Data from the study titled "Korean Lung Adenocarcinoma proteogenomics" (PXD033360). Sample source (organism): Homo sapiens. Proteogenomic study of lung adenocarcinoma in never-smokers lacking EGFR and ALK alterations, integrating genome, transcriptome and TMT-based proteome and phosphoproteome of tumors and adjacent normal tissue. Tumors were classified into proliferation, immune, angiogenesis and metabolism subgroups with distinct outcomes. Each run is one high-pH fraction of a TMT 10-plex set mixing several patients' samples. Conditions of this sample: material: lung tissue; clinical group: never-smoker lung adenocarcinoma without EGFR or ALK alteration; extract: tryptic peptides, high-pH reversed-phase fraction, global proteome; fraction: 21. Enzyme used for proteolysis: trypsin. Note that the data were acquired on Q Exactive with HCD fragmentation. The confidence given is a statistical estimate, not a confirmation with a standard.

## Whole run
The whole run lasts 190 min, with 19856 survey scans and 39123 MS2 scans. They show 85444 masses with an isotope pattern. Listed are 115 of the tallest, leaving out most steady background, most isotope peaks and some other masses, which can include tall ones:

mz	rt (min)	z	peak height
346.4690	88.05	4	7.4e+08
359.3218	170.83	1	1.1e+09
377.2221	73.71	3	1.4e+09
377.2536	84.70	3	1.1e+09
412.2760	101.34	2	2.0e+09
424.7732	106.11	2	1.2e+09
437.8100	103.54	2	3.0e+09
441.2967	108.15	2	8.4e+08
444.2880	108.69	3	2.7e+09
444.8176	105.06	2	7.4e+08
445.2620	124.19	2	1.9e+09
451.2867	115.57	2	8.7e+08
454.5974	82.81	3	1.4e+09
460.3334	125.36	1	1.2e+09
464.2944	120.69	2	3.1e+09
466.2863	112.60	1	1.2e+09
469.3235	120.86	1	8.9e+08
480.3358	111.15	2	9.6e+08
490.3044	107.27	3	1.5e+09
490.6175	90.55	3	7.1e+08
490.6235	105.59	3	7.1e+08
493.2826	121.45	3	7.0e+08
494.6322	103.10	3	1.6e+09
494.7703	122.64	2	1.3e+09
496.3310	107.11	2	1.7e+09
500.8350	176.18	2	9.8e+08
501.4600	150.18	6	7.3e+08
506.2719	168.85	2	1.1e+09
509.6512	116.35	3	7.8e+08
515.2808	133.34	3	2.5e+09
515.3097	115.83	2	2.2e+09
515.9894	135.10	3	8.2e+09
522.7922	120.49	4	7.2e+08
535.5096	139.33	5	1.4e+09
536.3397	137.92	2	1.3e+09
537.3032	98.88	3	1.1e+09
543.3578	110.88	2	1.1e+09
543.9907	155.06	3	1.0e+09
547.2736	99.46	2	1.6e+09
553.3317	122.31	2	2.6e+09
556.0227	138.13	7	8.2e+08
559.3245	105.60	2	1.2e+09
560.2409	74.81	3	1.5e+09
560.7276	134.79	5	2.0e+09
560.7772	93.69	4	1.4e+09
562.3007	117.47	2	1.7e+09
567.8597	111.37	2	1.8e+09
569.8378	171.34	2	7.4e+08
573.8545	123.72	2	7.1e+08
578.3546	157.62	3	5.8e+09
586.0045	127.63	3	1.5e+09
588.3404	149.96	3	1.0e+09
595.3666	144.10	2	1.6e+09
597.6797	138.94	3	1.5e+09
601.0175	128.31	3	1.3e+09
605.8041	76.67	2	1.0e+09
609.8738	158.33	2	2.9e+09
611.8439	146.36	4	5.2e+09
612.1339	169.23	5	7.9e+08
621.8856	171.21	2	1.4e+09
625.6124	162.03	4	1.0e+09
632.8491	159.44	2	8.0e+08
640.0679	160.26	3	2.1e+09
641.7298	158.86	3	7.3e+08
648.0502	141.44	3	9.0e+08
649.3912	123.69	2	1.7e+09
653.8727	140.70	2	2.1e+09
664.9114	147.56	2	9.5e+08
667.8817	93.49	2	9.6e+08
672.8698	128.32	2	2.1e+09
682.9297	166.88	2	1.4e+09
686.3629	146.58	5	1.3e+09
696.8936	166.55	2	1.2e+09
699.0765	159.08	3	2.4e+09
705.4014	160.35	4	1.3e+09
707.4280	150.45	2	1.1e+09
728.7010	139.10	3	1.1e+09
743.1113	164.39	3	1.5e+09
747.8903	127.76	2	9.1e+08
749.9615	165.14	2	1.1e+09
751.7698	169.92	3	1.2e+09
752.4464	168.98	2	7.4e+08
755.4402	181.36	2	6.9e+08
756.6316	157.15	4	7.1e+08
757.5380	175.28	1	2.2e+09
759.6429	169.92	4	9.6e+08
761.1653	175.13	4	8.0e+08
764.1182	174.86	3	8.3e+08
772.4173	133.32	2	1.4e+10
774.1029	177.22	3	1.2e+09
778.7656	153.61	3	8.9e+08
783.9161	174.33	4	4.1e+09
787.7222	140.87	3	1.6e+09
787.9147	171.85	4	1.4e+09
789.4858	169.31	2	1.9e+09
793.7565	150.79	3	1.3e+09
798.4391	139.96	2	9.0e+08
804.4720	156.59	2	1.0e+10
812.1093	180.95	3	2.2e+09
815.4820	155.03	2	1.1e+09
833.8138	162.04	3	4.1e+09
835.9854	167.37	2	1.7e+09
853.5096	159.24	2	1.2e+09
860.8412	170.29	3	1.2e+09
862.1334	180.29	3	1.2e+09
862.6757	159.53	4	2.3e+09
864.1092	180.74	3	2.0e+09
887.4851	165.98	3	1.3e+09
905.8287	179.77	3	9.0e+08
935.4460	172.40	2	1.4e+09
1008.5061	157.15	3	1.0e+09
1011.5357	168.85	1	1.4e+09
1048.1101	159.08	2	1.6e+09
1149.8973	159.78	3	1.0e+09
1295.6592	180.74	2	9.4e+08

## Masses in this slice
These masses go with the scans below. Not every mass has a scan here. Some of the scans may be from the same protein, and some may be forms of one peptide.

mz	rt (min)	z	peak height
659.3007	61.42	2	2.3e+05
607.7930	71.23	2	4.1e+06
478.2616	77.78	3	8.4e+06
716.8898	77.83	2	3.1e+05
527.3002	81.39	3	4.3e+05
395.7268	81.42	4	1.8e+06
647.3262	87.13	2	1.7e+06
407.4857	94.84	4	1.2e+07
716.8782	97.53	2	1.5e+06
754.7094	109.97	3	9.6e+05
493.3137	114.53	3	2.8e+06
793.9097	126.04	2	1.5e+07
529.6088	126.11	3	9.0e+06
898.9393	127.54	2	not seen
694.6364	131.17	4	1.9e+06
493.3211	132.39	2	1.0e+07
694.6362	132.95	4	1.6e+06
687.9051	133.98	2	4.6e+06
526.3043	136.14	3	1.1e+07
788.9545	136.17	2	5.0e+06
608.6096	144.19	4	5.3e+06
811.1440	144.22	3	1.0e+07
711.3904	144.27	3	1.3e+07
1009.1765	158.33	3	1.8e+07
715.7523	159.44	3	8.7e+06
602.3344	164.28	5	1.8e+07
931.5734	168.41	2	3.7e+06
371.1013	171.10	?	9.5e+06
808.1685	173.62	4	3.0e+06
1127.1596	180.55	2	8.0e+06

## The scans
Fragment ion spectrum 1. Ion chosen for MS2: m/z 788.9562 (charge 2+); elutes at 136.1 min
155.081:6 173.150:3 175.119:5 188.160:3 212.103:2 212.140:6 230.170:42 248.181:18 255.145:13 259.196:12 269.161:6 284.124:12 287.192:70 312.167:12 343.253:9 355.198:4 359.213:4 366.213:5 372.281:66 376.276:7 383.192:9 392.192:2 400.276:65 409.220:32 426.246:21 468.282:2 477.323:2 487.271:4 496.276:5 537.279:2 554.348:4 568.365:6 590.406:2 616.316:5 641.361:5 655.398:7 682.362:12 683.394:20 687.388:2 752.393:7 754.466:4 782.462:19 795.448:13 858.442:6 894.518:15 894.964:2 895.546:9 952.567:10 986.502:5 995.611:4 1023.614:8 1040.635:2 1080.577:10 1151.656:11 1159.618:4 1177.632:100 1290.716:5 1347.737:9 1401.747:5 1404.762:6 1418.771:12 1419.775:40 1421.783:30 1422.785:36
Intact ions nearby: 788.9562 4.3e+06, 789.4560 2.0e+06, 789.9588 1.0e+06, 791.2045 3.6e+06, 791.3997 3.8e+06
Fragment matches: 155.081 -> internal PG; 175.119 -> y1; 230.170 -> intact tag; 255.145 -> y2-NH3; 259.196 -> a1; 284.124 -> internal PGE; 287.192 -> b1; 312.167 -> y3-NH3; 372.281 -> a2; 383.192 -> internal PGEV; 400.276 -> b2; 409.220 -> y4-NH3; 426.246 -> y4; 496.276 -> internal PGEVL; 537.279 -> y5-NH3; 554.348 -> b4; 655.398 -> a5; 682.362 -> y7; 683.394 -> b5; 754.466 -> a6; 782.462 -> b6; 795.448 -> y8; 894.518 -> y9; 895.546 -> b7; 952.567 -> b8; 1080.577 -> y11; 1151.656 -> b10; 1159.618 -> y12-H2O; 1177.632 -> y12; 1290.716 -> y13
Interpretation: (tmt)-GLPGEVLGAQPGPR
Confidence in the match: very high, 99%

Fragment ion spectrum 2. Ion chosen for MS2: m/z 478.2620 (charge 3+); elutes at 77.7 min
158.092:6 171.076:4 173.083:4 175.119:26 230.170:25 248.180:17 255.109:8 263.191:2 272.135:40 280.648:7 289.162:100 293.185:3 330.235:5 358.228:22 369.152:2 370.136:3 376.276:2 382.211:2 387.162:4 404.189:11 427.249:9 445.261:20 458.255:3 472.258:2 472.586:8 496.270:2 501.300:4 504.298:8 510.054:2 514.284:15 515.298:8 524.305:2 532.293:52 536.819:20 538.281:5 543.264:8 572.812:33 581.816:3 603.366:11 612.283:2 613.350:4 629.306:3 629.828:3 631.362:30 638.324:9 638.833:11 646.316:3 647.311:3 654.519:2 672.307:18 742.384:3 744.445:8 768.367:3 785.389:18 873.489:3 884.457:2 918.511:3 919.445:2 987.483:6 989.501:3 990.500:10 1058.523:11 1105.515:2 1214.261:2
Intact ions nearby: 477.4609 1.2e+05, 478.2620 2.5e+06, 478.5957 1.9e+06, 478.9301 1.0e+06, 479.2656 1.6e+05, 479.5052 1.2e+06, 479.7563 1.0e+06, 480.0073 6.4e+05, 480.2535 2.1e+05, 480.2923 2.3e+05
Fragment matches: 158.092 -> y1-NH3; 175.119 -> y1; 230.170 -> intact tag; 272.135 -> y2-NH3; 280.648 -> y4++; 289.162 -> y2; 330.235 -> a1; 358.228 -> b1; 387.162 -> y3-NH3; 404.189 -> y3; 427.249 -> b2-H2O; 445.261 -> b2; 472.258 -> parent-H2O+++; 472.586 -> parent-NH3+++; 504.298 -> a3; 514.284 -> b3-H2O; 515.298 -> b7++; 532.293 -> b3; 538.281 -> y9++; 543.264 -> y4-NH3; 572.812 -> b8++; 603.366 -> a4; 613.350 -> b4-H2O; 629.828 -> b9++; 631.362 -> b4; 672.307 -> y5-NH3; 744.445 -> b5; 785.389 -> y6-NH3; 873.489 -> b6; 884.457 -> y7-NH3; 1058.523 -> y9-NH3
Interpretation: (tmt)-QSSVLERDNR
Confidence in the match: very high, 99%

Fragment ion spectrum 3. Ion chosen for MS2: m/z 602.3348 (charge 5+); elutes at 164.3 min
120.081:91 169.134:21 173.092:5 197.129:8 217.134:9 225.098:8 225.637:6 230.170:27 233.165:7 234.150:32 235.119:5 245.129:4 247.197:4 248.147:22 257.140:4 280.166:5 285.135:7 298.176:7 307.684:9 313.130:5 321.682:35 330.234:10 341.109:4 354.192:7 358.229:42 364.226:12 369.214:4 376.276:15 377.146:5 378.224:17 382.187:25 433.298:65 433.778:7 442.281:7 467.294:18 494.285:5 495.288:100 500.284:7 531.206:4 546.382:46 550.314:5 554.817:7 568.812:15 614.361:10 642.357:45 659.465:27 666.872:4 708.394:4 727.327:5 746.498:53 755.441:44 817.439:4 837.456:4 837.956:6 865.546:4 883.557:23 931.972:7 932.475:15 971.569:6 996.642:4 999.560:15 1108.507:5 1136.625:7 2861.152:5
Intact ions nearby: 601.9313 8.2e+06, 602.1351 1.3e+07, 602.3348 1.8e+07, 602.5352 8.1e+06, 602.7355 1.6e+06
Fragment matches: 120.081 -> imm(F); 169.134 -> internal PV-CO; 173.092 -> internal TA; 197.129 -> internal PV; 217.134 -> internal PF-CO; 225.098 -> internal HS; 230.170 -> intact tag; 235.119 -> internal HP; 245.129 -> internal PF; 248.147 -> b2++; 257.140 -> internal HF-CO; 280.166 -> internal PVT-H2O; 285.135 -> internal HF; 298.176 -> internal PVT; 321.682 -> b3++; 330.234 -> y4++; 358.229 -> b1; 369.214 -> internal PVTA; 376.276 -> y1; 377.146 -> internal NDF; 378.224 -> b4++; 382.187 -> internal PFH; 433.298 -> y2; 442.281 -> y6++; 467.294 -> a2; 495.288 -> b2; 500.284 -> b6++; 546.382 -> y3; 568.812 -> b7++; 614.361 -> a3; 642.357 -> b3; 659.465 -> y4; 666.872 -> b9++; 708.394 -> b10-H2O++; 746.498 -> y5; 755.441 -> b4; 817.439 -> b12++; 837.456 -> y13++; 837.956 -> y13++ 13C; 865.546 -> y6-H2O; 883.557 -> y6; 931.972 -> b14++; 932.475 -> b14++ 13C; 971.569 -> a6; 996.642 -> y7; 999.560 -> b6; 1136.625 -> b7
Interpretation: (tmt)-QHFIPFHPVTAENDFLHSLLGK(tmt) picked at isotope +2
Confidence in the match: very high, 99%

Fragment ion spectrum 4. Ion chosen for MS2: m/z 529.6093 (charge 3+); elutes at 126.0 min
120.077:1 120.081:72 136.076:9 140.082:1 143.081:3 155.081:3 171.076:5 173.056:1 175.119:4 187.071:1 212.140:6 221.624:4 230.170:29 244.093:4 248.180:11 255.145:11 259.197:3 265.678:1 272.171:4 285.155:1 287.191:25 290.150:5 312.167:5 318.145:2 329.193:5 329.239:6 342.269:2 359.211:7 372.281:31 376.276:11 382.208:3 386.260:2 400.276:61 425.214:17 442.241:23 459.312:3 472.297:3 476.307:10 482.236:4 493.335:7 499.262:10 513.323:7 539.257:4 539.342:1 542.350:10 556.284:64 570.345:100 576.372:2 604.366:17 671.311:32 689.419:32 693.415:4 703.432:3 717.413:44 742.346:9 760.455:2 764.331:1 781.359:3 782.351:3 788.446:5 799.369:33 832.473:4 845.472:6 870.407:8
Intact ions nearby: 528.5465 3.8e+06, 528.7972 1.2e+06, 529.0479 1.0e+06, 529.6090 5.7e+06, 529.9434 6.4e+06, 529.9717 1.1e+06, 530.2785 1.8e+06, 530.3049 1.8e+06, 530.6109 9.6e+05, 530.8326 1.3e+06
Fragment matches: 120.081 -> imm(F); 143.081 -> internal P(ox)G-CO; 155.081 -> internal GP; 171.076 -> internal P(ox)G; 173.056 -> internal DG; 175.119 -> y1; 187.071 -> internal AD; 221.624 -> y4++; 230.170 -> intact tag; 244.093 -> internal GAD; 255.145 -> y2-NH3; 259.197 -> a1; 272.171 -> y2; 287.191 -> b1; 312.167 -> y3-NH3; 318.145 -> internal P(ox)GF; 329.193 -> y3; 372.281 -> a2; 400.276 -> b2; 425.214 -> y4-NH3; 442.241 -> y4; 482.236 -> y5-NH3; 499.262 -> y5; 513.323 -> b3; 539.257 -> y6-NH3; 542.350 -> a4; 556.284 -> y6; 570.345 -> b4; 671.311 -> y7; 689.419 -> a5; 717.413 -> b5; 742.346 -> y8; 760.455 -> a6; 781.359 -> y9-H2O; 788.446 -> b6; 799.369 -> y9; 845.472 -> b7; 870.407 -> y10
Interpretation: (tmt)-GIP(ox)GFAGADGGP(ox)GPR
Confidence in the match: high, 90%

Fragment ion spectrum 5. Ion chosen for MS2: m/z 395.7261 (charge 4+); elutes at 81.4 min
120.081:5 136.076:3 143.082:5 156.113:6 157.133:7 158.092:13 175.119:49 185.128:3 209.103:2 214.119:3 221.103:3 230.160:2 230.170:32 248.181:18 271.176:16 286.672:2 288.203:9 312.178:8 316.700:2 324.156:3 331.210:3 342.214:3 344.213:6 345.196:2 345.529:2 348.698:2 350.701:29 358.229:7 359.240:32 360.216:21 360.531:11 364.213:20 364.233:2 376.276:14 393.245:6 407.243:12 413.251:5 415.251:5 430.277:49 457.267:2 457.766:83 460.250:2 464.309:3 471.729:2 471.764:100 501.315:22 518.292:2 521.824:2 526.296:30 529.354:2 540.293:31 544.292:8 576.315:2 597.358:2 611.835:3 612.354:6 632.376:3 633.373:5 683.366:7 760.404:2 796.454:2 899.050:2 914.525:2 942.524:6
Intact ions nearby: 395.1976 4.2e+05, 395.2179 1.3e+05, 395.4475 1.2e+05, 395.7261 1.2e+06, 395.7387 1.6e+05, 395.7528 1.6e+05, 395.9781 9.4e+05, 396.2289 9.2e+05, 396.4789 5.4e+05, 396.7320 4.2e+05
Fragment matches: 143.082 -> internal AA; 157.133 -> internal AL-CO; 158.092 -> y1-NH3; 175.119 -> y1; 185.128 -> internal AL; 209.103 -> internal HA; 214.119 -> internal AAA; 230.170 -> intact tag; 271.176 -> y2-NH3; 288.203 -> y2; 342.214 -> y3-NH3; 350.701 -> b4++; 358.229 -> b1; 359.240 -> y3; 360.531 -> b7+++; 407.243 -> b5++; 413.251 -> y4-NH3; 415.251 -> b2; 430.277 -> y4; 471.764 -> b6++; 501.315 -> y5; 540.293 -> b7++; 544.292 -> b3; 611.835 -> y11++; 683.366 -> b4-NH3; 796.454 -> b5-NH3; 914.525 -> a6; 942.524 -> b6
Interpretation: (tmt)-QGERLEHAAALR
Confidence in the match: very high, 99%

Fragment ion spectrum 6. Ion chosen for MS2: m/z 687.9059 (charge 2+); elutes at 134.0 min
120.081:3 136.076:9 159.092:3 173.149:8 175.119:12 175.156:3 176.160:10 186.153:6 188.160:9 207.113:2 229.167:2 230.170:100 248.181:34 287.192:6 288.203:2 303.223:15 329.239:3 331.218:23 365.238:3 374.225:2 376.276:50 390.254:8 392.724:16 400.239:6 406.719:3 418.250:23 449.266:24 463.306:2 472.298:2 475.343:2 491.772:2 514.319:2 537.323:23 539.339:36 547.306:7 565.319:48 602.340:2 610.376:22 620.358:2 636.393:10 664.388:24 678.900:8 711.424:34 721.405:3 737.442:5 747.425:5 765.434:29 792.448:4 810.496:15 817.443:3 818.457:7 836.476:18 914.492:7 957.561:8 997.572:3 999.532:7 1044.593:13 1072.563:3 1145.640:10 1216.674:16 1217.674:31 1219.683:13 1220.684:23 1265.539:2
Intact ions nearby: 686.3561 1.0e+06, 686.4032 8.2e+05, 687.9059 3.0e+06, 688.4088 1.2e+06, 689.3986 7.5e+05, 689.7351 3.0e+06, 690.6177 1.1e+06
Fragment matches: 120.081 -> imm(F); 136.076 -> imm(Y); 230.170 -> intact tag; 303.223 -> a1; 331.218 -> b1; 376.276 -> y1; 390.254 -> a2; 400.239 -> b2-H2O; 418.250 -> b2; 537.323 -> a3; 539.339 -> y2; 547.306 -> b3-H2O; 565.319 -> b3; 610.376 -> y3; 636.393 -> a4; 664.388 -> b4; 678.900 -> parent-H2O++; 711.424 -> y4; 737.442 -> a5; 747.425 -> b5-H2O; 765.434 -> b5; 810.496 -> y5; 818.457 -> b6-H2O; 836.476 -> b6; 957.561 -> y6; 999.532 -> b7; 1044.593 -> y7
Interpretation: (tmt)-TSFVTAYK(tmt)
Confidence in the match: very high, 99%

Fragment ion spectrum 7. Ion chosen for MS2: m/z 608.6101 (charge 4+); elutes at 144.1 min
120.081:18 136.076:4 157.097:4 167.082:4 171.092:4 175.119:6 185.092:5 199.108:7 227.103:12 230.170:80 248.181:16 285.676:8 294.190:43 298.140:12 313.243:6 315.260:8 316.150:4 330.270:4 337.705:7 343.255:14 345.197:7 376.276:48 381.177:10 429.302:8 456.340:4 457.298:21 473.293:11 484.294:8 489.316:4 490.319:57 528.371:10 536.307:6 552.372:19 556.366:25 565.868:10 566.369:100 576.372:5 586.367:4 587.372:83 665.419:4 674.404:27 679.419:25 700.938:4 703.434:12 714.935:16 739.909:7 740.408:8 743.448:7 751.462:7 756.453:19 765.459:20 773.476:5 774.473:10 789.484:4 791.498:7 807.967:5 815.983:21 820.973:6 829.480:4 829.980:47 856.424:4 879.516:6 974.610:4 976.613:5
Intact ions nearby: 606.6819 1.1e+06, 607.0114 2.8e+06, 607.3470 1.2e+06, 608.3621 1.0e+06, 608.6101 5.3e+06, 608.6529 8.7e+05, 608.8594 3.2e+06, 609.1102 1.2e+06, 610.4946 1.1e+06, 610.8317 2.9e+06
Fragment matches: 120.081 -> imm(F); 157.097 -> internal SP-CO; 167.082 -> internal SP-H2O; 185.092 -> internal SP; 199.108 -> internal PE-CO; 227.103 -> internal PE; 230.170 -> intact tag; 285.676 -> y3-NH3++; 294.190 -> y3++; 298.140 -> internal PEA; 315.260 -> a1; 316.150 -> internal EVS; 337.705 -> y4++; 343.255 -> b1; 376.276 -> y1; 429.302 -> a2; 457.298 -> b2; 473.293 -> y2-NH3; 490.319 -> y2; 528.371 -> a3; 556.366 -> b3; 566.369 -> b6++; 576.372 -> internal FAK(tmt); 587.372 -> y3; 674.404 -> y4; 679.419 -> b8++; 703.434 -> b4; 714.935 -> b9++; 765.459 -> b10++; 773.476 -> y5; 774.473 -> b5; 820.973 -> b11-H2O++; 829.480 -> y11++; 829.980 -> b11++; 879.516 -> b12++
Interpretation: (tmt)-LNVFAK(tmt)PEATEVSPNK(tmt)
Confidence in the match: very high, 99%

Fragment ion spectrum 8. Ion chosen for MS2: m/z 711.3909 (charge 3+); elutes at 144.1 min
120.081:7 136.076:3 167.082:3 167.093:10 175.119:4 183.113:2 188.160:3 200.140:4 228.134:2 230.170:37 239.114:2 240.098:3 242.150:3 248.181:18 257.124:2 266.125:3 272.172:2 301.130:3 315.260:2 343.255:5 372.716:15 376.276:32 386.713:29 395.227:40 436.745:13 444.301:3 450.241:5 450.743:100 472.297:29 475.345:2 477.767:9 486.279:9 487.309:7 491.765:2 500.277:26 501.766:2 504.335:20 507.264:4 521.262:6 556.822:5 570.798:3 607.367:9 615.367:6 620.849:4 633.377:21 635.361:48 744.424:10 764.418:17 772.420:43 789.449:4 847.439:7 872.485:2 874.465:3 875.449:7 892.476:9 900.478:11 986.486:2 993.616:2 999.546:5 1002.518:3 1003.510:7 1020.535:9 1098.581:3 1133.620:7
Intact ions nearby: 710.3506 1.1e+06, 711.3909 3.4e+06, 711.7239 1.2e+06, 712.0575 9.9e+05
Fragment matches: 136.076 -> imm(Y); 200.140 -> internal QV-CO; 228.134 -> internal QV; 230.170 -> intact tag; 242.150 -> internal IQ; 257.124 -> internal QQ; 266.125 -> internal HQ; 301.130 -> internal YH; 315.260 -> a1; 343.255 -> b1; 376.276 -> y1; 386.713 -> b4++; 444.301 -> a2; 450.743 -> b5++; 472.297 -> b2; 487.309 -> y2-NH3; 491.765 -> b6-NH3++; 500.277 -> b6++; 501.766 -> y6-H2O++; 504.335 -> y2; 556.822 -> b7++; 607.367 -> a3; 615.367 -> y3-H2O; 620.849 -> b8++; 633.377 -> y3; 635.361 -> b3; 744.424 -> a4; 764.418 -> y4; 772.420 -> b4; 872.485 -> a5; 874.465 -> y5-H2O; 875.449 -> y5-NH3; 892.476 -> y5; 900.478 -> b5; 999.546 -> b6; 1002.518 -> y6-H2O; 1003.510 -> y6-NH3; 1020.535 -> y6; 1133.620 -> y7
Interpretation: (tmt)-LEYHQVIQQMEQK(tmt)
Confidence in the match: very high, 99%

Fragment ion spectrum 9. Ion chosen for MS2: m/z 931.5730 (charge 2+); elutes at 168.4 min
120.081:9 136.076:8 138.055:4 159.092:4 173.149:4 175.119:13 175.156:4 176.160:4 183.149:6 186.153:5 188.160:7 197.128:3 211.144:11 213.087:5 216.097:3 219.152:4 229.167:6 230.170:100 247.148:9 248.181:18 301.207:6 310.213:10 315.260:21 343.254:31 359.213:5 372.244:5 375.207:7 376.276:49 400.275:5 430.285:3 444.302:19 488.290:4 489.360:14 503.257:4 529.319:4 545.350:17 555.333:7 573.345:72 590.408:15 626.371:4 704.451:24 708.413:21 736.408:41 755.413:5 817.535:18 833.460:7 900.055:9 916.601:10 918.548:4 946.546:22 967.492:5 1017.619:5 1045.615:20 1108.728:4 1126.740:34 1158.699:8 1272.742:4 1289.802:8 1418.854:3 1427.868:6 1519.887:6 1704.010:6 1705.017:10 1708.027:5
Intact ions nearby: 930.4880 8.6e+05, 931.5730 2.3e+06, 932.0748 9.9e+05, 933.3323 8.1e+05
Fragment matches: 136.076 -> imm(Y); 183.149 -> internal PL-CO; 211.144 -> internal PL; 216.097 -> internal NT; 230.170 -> intact tag; 310.213 -> internal PLV; 315.260 -> a1; 343.254 -> b1; 376.276 -> y1; 444.302 -> b2; 489.360 -> y2; 545.350 -> a3; 555.333 -> b3-H2O; 573.345 -> b3; 590.408 -> y3; 704.451 -> y4; 708.413 -> a4; 736.408 -> b4; 817.535 -> y5; 833.460 -> b5; 916.601 -> y6; 918.548 -> a6; 946.546 -> b6; 1017.619 -> a7; 1045.615 -> b7; 1108.728 -> y8-H2O; 1126.740 -> y8; 1158.699 -> b8; 1272.742 -> b9; 1289.802 -> y9; 1418.854 -> y10; 1519.887 -> y11
Interpretation: (tmt)-LTEYPLVINTLK(tmt)
Confidence in the match: very high, 99%

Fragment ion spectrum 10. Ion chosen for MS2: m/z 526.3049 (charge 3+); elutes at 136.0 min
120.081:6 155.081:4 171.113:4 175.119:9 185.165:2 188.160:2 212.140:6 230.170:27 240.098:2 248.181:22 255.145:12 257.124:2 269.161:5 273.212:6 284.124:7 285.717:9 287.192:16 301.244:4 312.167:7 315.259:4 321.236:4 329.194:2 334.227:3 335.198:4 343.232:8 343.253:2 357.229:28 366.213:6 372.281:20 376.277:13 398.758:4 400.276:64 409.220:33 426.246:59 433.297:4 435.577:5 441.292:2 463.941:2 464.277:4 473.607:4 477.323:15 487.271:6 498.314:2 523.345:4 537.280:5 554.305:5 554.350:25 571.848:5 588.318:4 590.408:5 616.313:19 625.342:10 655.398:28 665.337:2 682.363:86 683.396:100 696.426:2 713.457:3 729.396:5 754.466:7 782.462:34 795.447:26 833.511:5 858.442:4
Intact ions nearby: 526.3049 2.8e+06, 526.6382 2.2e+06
The same neutral mass as scan 1, at another charge and at about the same time. Recurring here: that scan's b2, b4, b5, b6, y1, y4, y7 and y8.
Fragment matches: 155.081 -> internal PG; 171.113 -> internal LG; 175.119 -> y1; 230.170 -> intact tag; 255.145 -> y2-NH3; 257.124 -> internal GAQ; 284.124 -> internal PGE; 287.192 -> b1; 312.167 -> y3-NH3; 329.194 -> y3; 372.281 -> a2; 400.276 -> b2; 409.220 -> y4-NH3; 426.246 -> y4; 537.280 -> y5-NH3; 554.305 -> y5; 554.350 -> b4; 625.342 -> y6; 655.398 -> a5; 665.337 -> y7-NH3; 682.363 -> y7; 683.396 -> b5; 754.466 -> a6; 782.462 -> b6; 795.447 -> y8
Interpretation: (tmt)-GLPGEVLGAQPGPR
Confidence in the match: very high, 99%

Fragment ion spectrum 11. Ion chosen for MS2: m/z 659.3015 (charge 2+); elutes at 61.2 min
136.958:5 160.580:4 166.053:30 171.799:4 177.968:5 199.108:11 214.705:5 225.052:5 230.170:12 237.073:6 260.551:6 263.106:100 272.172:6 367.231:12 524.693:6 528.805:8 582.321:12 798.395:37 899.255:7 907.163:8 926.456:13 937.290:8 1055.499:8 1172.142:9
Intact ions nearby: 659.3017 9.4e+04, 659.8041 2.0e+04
Fragment matches: 166.053 -> y1; 199.108 -> y2-CH4SO; 230.170 -> intact tag; 263.106 -> y2; 367.231 -> b1; 582.321 -> b3; 798.395 -> b5; 926.456 -> b6; 1055.499 -> b7
Interpretation: (tmt)-HSQTDQEPM(ox)
Confidence in the match: very high, 98%

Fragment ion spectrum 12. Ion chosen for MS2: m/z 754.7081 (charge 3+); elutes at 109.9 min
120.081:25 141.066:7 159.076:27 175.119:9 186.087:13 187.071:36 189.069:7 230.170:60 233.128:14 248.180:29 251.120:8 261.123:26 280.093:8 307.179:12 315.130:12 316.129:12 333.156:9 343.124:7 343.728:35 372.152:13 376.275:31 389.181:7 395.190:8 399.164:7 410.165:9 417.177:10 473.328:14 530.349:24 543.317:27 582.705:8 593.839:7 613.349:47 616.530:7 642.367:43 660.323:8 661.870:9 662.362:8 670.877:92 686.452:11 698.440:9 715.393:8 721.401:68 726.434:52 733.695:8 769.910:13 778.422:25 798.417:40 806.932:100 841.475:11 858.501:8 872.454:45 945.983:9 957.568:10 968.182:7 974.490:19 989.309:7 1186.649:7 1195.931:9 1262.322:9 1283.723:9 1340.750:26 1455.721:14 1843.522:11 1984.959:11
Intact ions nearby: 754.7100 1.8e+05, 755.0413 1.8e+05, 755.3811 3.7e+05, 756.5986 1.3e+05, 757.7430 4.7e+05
Fragment matches: 120.081 -> imm(F); 159.076 -> a2; 186.087 -> internal QG; 187.071 -> b2; 189.069 -> internal MG; 230.170 -> intact tag; 315.130 -> b3; 333.156 -> internal QGF; 343.728 -> y4++; 372.152 -> b4; 376.275 -> y1; 473.328 -> y2; 530.349 -> y3; 543.317 -> y9++; 593.839 -> y10++; 642.367 -> y11++; 661.870 -> y12-H2O++; 662.362 -> y12-NH3++; 670.877 -> y12++; 686.452 -> y4; 721.401 -> y13++; 769.910 -> y14-NH3++; 778.422 -> y14++; 798.417 -> y15-NH3++; 806.932 -> y15++; 841.475 -> y6-NH3; 858.501 -> y6; 872.454 -> y16++; 945.983 -> y17++; 957.568 -> y7; 974.490 -> y18++; 1283.723 -> y11; 1340.750 -> y12
Interpretation: GEQGFMGNTGPTGAVGDRGPK(tmt)
Confidence in the match: very high, 99%

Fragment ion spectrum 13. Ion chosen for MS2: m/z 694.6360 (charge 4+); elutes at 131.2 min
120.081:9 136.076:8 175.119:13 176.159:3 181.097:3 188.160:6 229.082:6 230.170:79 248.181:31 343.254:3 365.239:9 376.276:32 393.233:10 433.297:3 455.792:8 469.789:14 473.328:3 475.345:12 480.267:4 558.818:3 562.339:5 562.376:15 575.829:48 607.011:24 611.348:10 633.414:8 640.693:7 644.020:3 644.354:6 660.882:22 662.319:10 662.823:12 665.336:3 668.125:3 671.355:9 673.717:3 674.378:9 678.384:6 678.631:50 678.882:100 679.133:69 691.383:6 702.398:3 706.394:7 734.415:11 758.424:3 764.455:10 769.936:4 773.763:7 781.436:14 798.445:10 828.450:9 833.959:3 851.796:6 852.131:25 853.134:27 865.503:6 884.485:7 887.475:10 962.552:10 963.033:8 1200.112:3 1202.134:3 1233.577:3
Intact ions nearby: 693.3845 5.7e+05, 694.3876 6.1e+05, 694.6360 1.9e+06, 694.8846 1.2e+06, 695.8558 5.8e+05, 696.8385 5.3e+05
Fragment matches: 120.081 -> imm(F); 136.076 -> imm(Y); 230.170 -> intact tag; 365.239 -> a1; 376.276 -> y1; 393.233 -> b1; 469.789 -> b4++; 475.345 -> y2; 480.267 -> b2; 562.376 -> y3; 575.829 -> b6++; 611.348 -> b7++; 633.414 -> y4; 660.882 -> b8++; 678.631 -> parent-CH4SO++++; 678.882 -> parent-CH4SO++++ 13C; 679.133 -> parent-CH4SO++++ 13C2; 734.415 -> b9++; 764.455 -> y5; 769.936 -> b10++; 798.445 -> b11++; 833.959 -> b12++; 865.503 -> y6; 962.552 -> y7
Interpretation: (tmt)-YSTK(tmt)PDAVFAGAM(ox)PTMASVK(tmt)
Confidence in the match: high, 90%

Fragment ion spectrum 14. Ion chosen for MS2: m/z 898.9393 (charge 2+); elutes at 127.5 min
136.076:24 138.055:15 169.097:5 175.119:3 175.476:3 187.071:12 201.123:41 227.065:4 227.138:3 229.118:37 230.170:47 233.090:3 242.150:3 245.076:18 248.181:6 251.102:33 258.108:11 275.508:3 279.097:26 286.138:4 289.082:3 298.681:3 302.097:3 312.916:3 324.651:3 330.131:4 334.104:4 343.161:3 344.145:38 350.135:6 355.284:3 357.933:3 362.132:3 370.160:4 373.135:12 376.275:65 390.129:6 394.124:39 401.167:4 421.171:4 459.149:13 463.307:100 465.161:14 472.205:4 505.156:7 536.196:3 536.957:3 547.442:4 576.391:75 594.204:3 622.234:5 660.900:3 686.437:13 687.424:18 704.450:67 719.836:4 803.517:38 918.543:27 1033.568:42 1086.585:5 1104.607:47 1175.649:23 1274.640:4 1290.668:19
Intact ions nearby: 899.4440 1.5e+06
Fragment matches: 136.076 -> imm(Y); 187.071 -> internal DA; 201.123 -> a2; 227.065 -> internal ED-H2O; 229.118 -> b2; 230.170 -> intact tag; 242.150 -> internal QL; 245.076 -> internal ED; 251.102 -> internal DY-CO; 258.108 -> internal DAA; 279.097 -> internal DY; 302.097 -> internal ADD; 330.131 -> internal DDV; 343.161 -> internal DVQ; 344.145 -> b3; 350.135 -> internal YDA; 373.135 -> internal DAAD; 376.275 -> y1; 394.124 -> internal DYD; 401.167 -> internal ADDV; 421.171 -> internal YDAA; 463.307 -> y2; 465.161 -> internal DYDA; 576.391 -> y3; 622.234 -> b5; 686.437 -> y4-H2O; 687.424 -> y4-NH3; 704.450 -> y4; 803.517 -> y5; 918.543 -> y6; 1033.568 -> y7; 1104.607 -> y8; 1175.649 -> y9; 1290.668 -> y10
Interpretation: VEDYDAADDVQLSK(tmt)
Confidence in the match: very high, 99%

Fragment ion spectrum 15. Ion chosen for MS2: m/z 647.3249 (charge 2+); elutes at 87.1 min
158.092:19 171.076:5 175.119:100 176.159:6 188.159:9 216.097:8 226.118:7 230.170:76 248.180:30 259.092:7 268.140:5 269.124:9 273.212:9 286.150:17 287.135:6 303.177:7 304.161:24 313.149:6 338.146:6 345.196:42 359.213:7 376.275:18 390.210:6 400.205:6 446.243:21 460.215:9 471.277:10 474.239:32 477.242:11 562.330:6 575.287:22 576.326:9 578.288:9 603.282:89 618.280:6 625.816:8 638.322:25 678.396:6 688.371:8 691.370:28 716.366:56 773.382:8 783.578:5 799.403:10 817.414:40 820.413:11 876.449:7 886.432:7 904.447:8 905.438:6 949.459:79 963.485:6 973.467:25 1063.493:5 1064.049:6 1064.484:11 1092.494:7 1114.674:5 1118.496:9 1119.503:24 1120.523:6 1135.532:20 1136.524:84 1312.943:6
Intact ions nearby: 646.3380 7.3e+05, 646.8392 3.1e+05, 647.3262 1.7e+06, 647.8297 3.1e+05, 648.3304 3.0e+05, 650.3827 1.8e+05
Fragment matches: 158.092 -> y1-NH3; 175.119 -> y1; 216.097 -> internal SQ; 230.170 -> intact tag; 259.092 -> internal EE; 286.150 -> y2-NH3; 303.177 -> y2; 345.196 -> b1; 390.210 -> y3; 446.243 -> a2; 460.215 -> y4-NH3; 474.239 -> b2; 477.242 -> y4; 575.287 -> a3; 578.288 -> y5; 603.282 -> b3; 638.322 -> parent-H2O++; 688.371 -> a4; 691.370 -> y6; 716.366 -> b4; 799.403 -> b5-H2O; 817.414 -> b5; 820.413 -> y7; 876.449 -> a6; 886.432 -> b6-H2O; 904.447 -> b6; 949.459 -> y8; 973.467 -> b7-H2O
Interpretation: (tmt)-DEELTSSQR
Confidence in the match: very high, 99%

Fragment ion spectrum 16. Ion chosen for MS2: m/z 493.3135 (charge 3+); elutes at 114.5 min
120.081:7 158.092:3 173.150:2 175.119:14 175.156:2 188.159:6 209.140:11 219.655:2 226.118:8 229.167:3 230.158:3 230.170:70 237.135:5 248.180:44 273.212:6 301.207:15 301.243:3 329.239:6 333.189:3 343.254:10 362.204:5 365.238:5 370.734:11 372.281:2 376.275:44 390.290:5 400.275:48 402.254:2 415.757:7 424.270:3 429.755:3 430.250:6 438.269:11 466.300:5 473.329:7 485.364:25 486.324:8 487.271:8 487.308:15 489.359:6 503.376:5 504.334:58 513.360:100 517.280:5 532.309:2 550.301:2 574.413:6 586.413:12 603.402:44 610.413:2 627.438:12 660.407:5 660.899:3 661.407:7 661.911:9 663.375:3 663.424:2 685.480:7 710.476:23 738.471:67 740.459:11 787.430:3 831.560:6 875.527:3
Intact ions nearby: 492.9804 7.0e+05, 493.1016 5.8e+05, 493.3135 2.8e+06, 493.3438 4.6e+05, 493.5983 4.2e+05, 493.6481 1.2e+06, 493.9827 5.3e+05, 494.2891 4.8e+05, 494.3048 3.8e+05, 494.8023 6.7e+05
Fragment matches: 209.140 -> internal HV-CO; 226.118 -> internal PQ; 230.170 -> intact tag; 237.135 -> internal HV; 343.254 -> b1; 370.734 -> y4++; 372.281 -> a2; 376.275 -> y1; 400.275 -> b2; 429.755 -> b6-NH3++; 438.269 -> b6++; 485.364 -> a3; 486.324 -> y2-H2O; 487.308 -> parent-H2O+++; 504.334 -> y2; 513.360 -> b3; 603.402 -> y3; 610.413 -> b4; 710.476 -> a5; 738.471 -> b5; 740.459 -> y4; 875.527 -> b6
Interpretation: (tmt)-LGLPQHVQK(tmt)
Confidence in the match: very high, 99%

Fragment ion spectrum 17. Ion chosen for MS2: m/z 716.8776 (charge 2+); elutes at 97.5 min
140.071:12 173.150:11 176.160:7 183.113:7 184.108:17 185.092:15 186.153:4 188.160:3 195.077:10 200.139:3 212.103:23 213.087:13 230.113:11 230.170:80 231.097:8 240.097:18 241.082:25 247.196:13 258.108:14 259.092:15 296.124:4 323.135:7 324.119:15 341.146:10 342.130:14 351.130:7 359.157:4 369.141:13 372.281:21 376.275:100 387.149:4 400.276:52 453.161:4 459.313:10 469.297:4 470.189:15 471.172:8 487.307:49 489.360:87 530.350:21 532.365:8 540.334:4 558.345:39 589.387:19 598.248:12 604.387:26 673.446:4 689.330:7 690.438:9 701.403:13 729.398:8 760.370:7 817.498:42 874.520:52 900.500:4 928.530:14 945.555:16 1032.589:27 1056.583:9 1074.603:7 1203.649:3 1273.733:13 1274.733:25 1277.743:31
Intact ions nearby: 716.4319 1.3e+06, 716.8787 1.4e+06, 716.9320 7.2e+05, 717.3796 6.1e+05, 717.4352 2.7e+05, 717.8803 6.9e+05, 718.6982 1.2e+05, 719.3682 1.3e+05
Fragment matches: 212.103 -> b2-H2O; 213.087 -> b2-NH3; 230.113 -> b2; 230.170 -> intact tag; 341.146 -> b3-H2O; 342.130 -> b3-NH3; 359.157 -> b3; 369.141 -> internal EEQ-H2O; 376.275 -> y1; 387.149 -> internal EEQ; 470.189 -> b4-H2O; 471.172 -> b4-NH3; 489.360 -> y2; 598.248 -> b5-H2O; 604.387 -> y3; 701.403 -> y4-NH3; 817.498 -> y5; 928.530 -> y6-NH3; 945.555 -> y6; 1056.583 -> y7-H2O; 1074.603 -> y7; 1203.649 -> y8
Interpretation: QTEEQVNDLK(tmt)
Confidence in the match: very high, 99%

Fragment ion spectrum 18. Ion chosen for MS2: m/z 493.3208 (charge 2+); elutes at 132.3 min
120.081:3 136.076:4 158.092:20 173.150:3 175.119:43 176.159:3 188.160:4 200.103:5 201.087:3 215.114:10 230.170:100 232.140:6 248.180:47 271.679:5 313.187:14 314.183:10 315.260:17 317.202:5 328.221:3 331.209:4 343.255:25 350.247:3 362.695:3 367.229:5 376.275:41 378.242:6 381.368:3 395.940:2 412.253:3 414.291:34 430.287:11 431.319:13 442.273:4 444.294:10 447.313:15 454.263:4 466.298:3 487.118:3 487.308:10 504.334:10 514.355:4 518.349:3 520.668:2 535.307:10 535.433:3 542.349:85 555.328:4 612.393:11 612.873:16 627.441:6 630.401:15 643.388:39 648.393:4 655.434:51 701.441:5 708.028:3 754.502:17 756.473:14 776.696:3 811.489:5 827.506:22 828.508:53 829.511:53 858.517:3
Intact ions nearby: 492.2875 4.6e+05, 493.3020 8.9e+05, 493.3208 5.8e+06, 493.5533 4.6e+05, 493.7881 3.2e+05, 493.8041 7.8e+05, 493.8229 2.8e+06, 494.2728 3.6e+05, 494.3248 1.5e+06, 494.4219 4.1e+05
Fragment matches: 158.092 -> y1-NH3; 175.119 -> y1; 215.114 -> y2-NH3; 230.170 -> intact tag; 232.140 -> y2; 313.187 -> internal AQL; 314.183 -> y3-NH3; 315.260 -> a1; 331.209 -> y3; 343.255 -> b1; 412.253 -> internal AQLV; 414.291 -> b2; 444.294 -> y4; 514.355 -> a3; 542.349 -> b3; 555.328 -> y5-NH3; 627.441 -> a4; 643.388 -> y6; 655.434 -> b4; 754.502 -> b5
Interpretation: (tmt)-LAQLVGR
Confidence in the match: very high, 99%

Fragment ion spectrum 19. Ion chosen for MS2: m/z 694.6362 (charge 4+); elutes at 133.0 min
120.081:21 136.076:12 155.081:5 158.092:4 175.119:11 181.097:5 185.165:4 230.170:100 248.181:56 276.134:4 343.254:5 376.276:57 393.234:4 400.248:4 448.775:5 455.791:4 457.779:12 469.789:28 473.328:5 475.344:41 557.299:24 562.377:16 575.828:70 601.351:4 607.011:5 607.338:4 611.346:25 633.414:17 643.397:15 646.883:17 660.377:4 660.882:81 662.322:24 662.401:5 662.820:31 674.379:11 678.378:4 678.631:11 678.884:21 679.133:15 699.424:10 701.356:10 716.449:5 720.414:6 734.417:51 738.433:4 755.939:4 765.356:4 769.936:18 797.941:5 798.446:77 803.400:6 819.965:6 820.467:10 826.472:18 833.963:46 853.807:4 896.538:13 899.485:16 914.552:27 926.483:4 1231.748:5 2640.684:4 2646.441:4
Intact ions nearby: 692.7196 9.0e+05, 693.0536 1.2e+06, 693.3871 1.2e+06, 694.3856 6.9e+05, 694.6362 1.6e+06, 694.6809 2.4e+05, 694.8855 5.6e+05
The same precursor as scan 13, but 2 min later. A modification may sit on another residue here, which would move the fragments between the two sites. Recurring here: that scan's b9++, b10++, b11++, b12++, y1, y2, y3 and y4.
Fragment matches: 120.081 -> imm(F); 136.076 -> imm(Y); 230.170 -> intact tag; 276.134 -> internal FAG; 376.276 -> y1; 393.234 -> b1; 469.789 -> b4++; 475.344 -> y2; 562.377 -> y3; 575.828 -> b6++; 611.346 -> b7++; 633.414 -> y4; 643.397 -> internal STK(tmt)P; 660.882 -> b8++; 678.631 -> parent-CH4SO++++; 678.884 -> parent-CH4SO++++ 13C; 679.133 -> parent-CH4SO++++ 13C2; 716.449 -> y5-CH4SO; 734.417 -> b9++; 769.936 -> b10++; 798.446 -> b11++; 833.963 -> b12++; 899.485 -> b13++; 914.552 -> y7-CH4SO
Interpretation: (tmt)-YSTK(tmt)PDAVFAGAMPTM(ox)ASVK(tmt)
Confidence in the match: high, 85%

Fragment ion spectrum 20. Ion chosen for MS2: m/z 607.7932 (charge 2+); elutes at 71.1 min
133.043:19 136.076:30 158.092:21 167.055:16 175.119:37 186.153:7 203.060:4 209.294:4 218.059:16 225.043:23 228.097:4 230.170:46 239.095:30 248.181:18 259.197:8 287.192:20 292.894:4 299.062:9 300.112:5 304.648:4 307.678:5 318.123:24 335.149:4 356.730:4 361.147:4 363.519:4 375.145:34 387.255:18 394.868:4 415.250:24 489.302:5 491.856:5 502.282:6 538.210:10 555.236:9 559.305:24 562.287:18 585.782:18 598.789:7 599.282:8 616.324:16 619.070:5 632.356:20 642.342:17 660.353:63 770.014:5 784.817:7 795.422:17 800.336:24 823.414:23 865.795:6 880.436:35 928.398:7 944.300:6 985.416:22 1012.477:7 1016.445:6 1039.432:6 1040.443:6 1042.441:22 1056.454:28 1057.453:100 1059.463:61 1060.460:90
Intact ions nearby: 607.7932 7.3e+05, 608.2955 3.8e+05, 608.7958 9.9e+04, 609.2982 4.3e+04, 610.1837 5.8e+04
Fragment matches: 133.043 -> imm(C(cam)); 136.076 -> imm(Y); 158.092 -> y1-NH3; 175.119 -> y1; 230.170 -> intact tag; 259.197 -> a1; 287.192 -> b1; 318.123 -> y2-NH3; 335.149 -> y2; 375.145 -> y3-NH3; 387.255 -> a2; 415.250 -> b2; 502.282 -> b3; 538.210 -> y4-NH3; 555.236 -> y4; 559.305 -> b4; 598.789 -> parent-H2O++; 599.282 -> parent-NH3++; 632.356 -> a5; 642.342 -> b5-H2O; 660.353 -> b5; 795.422 -> a6; 800.336 -> y7; 823.414 -> b6; 880.436 -> b7; 928.398 -> y8
Interpretation: (tmt)-GQSGTYGC(cam)R
Confidence in the match: very high, 99%

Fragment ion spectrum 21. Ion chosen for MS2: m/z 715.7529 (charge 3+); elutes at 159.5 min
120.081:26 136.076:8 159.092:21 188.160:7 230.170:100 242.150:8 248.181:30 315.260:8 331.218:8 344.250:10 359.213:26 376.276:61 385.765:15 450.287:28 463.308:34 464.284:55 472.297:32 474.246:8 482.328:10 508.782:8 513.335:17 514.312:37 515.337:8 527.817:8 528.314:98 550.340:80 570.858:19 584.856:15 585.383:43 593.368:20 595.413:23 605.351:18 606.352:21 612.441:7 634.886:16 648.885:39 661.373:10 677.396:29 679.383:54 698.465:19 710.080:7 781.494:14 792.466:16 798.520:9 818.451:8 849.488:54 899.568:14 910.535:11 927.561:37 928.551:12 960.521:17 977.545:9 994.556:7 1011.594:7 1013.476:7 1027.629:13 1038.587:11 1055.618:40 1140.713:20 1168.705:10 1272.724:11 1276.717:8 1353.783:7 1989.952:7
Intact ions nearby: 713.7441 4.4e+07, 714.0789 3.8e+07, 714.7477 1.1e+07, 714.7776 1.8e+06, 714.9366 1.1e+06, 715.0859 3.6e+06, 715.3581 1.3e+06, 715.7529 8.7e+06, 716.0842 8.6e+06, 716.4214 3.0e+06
Fragment matches: 159.092 -> imm(W); 230.170 -> intact tag; 242.150 -> internal QL; 376.276 -> y1; 463.308 -> y2; 464.284 -> b5++; 482.328 -> b2-NH3; 528.314 -> b6++; 550.340 -> y3; 584.856 -> b7++; 595.413 -> b3-NH3; 612.441 -> b3; 648.885 -> b8++; 661.373 -> y4-H2O; 677.396 -> b9++; 679.383 -> y4; 710.080 -> parent-NH3+++; 781.494 -> b4-NH3; 792.466 -> y5; 798.520 -> b4; 849.488 -> y6; 899.568 -> a5; 910.535 -> b5-NH3; 927.561 -> b5; 960.521 -> y7-NH3; 977.545 -> y7; 1027.629 -> a6; 1038.587 -> b6-NH3; 1055.618 -> b6; 1140.713 -> a7; 1168.705 -> b7; 1353.783 -> b9
Interpretation: (tmt)-RLLWEQLQGLESSK(tmt)
Confidence in the match: very high, 99%

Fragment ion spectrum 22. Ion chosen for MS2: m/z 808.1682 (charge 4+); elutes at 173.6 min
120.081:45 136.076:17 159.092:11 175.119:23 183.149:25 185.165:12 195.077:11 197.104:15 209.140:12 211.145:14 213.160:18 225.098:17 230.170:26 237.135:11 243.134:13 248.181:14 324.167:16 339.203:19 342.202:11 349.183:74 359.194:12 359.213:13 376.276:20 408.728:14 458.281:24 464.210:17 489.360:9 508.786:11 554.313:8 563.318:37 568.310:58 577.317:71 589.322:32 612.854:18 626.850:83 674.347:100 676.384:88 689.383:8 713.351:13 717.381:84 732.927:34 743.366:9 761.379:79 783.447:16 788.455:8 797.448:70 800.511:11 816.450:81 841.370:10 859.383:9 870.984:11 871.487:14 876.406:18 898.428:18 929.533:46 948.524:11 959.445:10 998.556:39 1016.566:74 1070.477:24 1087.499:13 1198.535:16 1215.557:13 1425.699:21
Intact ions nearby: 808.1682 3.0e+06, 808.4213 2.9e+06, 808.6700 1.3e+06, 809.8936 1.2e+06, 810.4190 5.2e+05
Fragment matches: 120.081 -> imm(F); 175.119 -> y1; 183.149 -> internal PL-CO; 185.165 -> internal VL-CO; 197.104 -> internal SH-CO; 209.140 -> internal HV-CO; 211.145 -> internal PL; 213.160 -> internal VL; 225.098 -> internal SH; 230.170 -> intact tag; 237.135 -> internal HV; 243.134 -> internal LE; 324.167 -> internal SHV; 339.203 -> internal PLQ; 342.202 -> internal VLE; 349.183 -> y3; 359.213 -> b1; 458.281 -> b2; 464.210 -> y4; 568.310 -> b8-H2O++; 577.317 -> b8++; 589.322 -> b3; 626.850 -> b9++; 674.347 -> y6; 676.384 -> b10++; 689.383 -> a4; 717.381 -> b4; 732.927 -> b11++; 743.366 -> y7-H2O; 761.379 -> y7; 788.455 -> a5; 797.448 -> b12++; 816.450 -> b5; 859.383 -> y8-NH3; 870.984 -> b13++; 871.487 -> b13++ 13C; 876.406 -> y8; 929.533 -> b6; 959.445 -> y9-CH4SO; 998.556 -> b7-H2O; 1016.566 -> b7; 1087.499 -> y10-CH4SO; 1215.557 -> y11-CH4SO; 1425.699 -> y13-CH4SO
Interpretation: (tmt)-EVMQVLSHVVLEFPLQQM(ox)DSPLDSSR
Confidence in the match: very high, 99%

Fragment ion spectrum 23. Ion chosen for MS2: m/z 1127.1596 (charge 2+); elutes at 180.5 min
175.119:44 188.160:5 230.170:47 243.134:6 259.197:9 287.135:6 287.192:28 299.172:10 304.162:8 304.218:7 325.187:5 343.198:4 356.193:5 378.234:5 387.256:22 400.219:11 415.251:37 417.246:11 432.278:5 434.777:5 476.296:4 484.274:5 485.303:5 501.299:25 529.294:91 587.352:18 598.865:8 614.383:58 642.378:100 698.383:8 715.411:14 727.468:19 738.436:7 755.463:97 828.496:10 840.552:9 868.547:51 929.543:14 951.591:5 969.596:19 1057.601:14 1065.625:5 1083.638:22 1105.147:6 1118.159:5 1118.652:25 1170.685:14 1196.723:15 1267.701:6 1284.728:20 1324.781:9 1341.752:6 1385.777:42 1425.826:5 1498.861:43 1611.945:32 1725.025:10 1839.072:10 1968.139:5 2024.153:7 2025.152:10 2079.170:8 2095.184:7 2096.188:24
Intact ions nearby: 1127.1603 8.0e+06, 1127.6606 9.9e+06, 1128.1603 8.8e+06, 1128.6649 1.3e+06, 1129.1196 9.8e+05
Fragment matches: 175.119 -> y1; 230.170 -> intact tag; 243.134 -> internal LE; 259.197 -> a1; 287.135 -> y2-NH3; 287.192 -> b1; 299.172 -> internal IQG; 304.162 -> y2; 325.187 -> internal LQT-H2O; 343.198 -> internal LQT; 356.193 -> internal QNL; 387.256 -> a2; 400.219 -> y3-NH3; 415.251 -> b2; 417.246 -> y3; 501.299 -> a3; 529.294 -> b3; 587.352 -> y5; 614.383 -> a4; 642.378 -> b4; 698.383 -> y6-NH3; 715.411 -> y6; 727.468 -> a5; 738.436 -> b5-NH3; 755.463 -> b5; 828.496 -> y7; 840.552 -> a6; 868.547 -> b6; 929.543 -> y8; 951.591 -> b7-H2O; 969.596 -> b7; 1057.601 -> y9; 1065.625 -> b8-H2O; 1083.638 -> b8; 1118.159 -> parent-H2O++; 1118.652 -> parent-NH3++; 1170.685 -> y10; 1196.723 -> b9; 1267.701 -> y11-NH3; 1284.728 -> y11; 1324.781 -> b10; 1385.777 -> y12; 1425.826 -> b11; 1498.861 -> y13; 1611.945 -> y14; 1725.025 -> y15; 1839.072 -> y16
Interpretation: (tmt)-GQNLLLTNLQTIQGILER
Confidence in the match: very high, 99%

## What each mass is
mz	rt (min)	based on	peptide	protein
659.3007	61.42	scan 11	(tmt)-HSQTDQEPM(ox)	COL4A2
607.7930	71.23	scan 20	(tmt)-GQSGTYGC(cam)R	BCAM
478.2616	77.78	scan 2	(tmt)-QSSVLERDNR	TPR
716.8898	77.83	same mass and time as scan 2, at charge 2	(tmt)-QSSVLERDNR	TPR
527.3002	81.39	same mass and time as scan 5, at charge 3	(tmt)-QGERLEHAAALR	GRIPAP1
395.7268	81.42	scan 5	(tmt)-QGERLEHAAALR	GRIPAP1
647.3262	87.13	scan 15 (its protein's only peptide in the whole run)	(tmt)-DEELTSSQR	MBOAT2 (rests on one peptide)
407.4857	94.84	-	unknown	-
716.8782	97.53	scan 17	QTEEQVNDLK(tmt)	TPR
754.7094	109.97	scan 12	GEQGFMGNTGPTGAVGDRGPK(tmt)	COL4A2
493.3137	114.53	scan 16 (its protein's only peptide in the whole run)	(tmt)-LGLPQHVQK(tmt)	NHSL3 (or a close relative) (rests on one peptide)
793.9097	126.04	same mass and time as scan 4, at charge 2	(tmt)-GIP(ox)GFAGADGGP(ox)GPR	COL4A2
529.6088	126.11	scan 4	(tmt)-GIP(ox)GFAGADGGP(ox)GPR	COL4A2
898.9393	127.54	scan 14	VEDYDAADDVQLSK(tmt)	BCAM
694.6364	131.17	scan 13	(tmt)-YSTK(tmt)PDAVFAGAM(ox)PTMASVK(tmt)	DPY19L1
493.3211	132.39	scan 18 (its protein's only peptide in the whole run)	(tmt)-LAQLVGR	FZD5 (or a close relative) (rests on one peptide)
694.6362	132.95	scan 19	(tmt)-YSTK(tmt)PDAVFAGAMPTM(ox)ASVK(tmt)	DPY19L1
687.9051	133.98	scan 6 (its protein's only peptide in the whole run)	(tmt)-TSFVTAYK(tmt)	DOCK2 (rests on one peptide)
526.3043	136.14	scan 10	(tmt)-GLPGEVLGAQPGPR	COL4A2
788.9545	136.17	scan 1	(tmt)-GLPGEVLGAQPGPR	COL4A2
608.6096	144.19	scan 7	(tmt)-LNVFAK(tmt)PEATEVSPNK(tmt)	BCAM
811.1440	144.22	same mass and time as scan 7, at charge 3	(tmt)-LNVFAK(tmt)PEATEVSPNK(tmt)	BCAM
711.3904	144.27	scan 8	(tmt)-LEYHQVIQQMEQK(tmt)	NUCB2
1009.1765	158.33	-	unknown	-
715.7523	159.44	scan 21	(tmt)-RLLWEQLQGLESSK(tmt)	GRIPAP1
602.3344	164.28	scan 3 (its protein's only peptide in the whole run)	(tmt)-QHFIPFHPVTAENDFLHSLLGK(tmt) picked at isotope +2	DOCK2 (rests on one peptide)
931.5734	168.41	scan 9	(tmt)-LTEYPLVINTLK(tmt)	DPY19L1
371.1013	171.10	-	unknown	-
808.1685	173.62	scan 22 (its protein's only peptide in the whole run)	(tmt)-EVMQVLSHVVLEFPLQQM(ox)DSPLDSSR	EIF2B5 (rests on one peptide)
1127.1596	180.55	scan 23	(tmt)-GQNLLLTNLQTIQGILER	TPR

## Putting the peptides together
- Scans 1, 4, 10, 11 and 12: 4 peptides of Collagen alpha-2(IV) chain (COL4A2, P08572). These scans cover residues 705-719, 771-784, 1350-1370 and 1495-1503 of its 1712 residues.
- Scans 2, 17 and 23: 3 peptides of Nucleoprotein TPR (TPR, P12270). These scans cover residues 478-487, 811-828 and 943-952 of its 2363 residues.
- Scans 3 and 6: 2 peptides of Dedicator of cytokinesis protein 2 (DOCK2, Q92608). These scans cover residues 345-366 and 1467-1474 of its 1830 residues.
- Scans 5 and 21: 2 peptides of GRIP1-associated protein 1 (GRIPAP1, Q4V328). These scans cover residues 204-217 and 300-311 of its 841 residues.
- Scans 7, 14 and 20: 3 peptides of Basal cell adhesion molecule (BCAM, P50895). These scans cover residues 141-156 and 330-352 of its 628 residues.
- Scans 9, 13 and 19: 2 peptides of Protein C-mannosyl-transferase DPY19L1 (DPY19L1, Q2PZI1). These scans cover residues 92-103 and 544-563 of its 675 residues.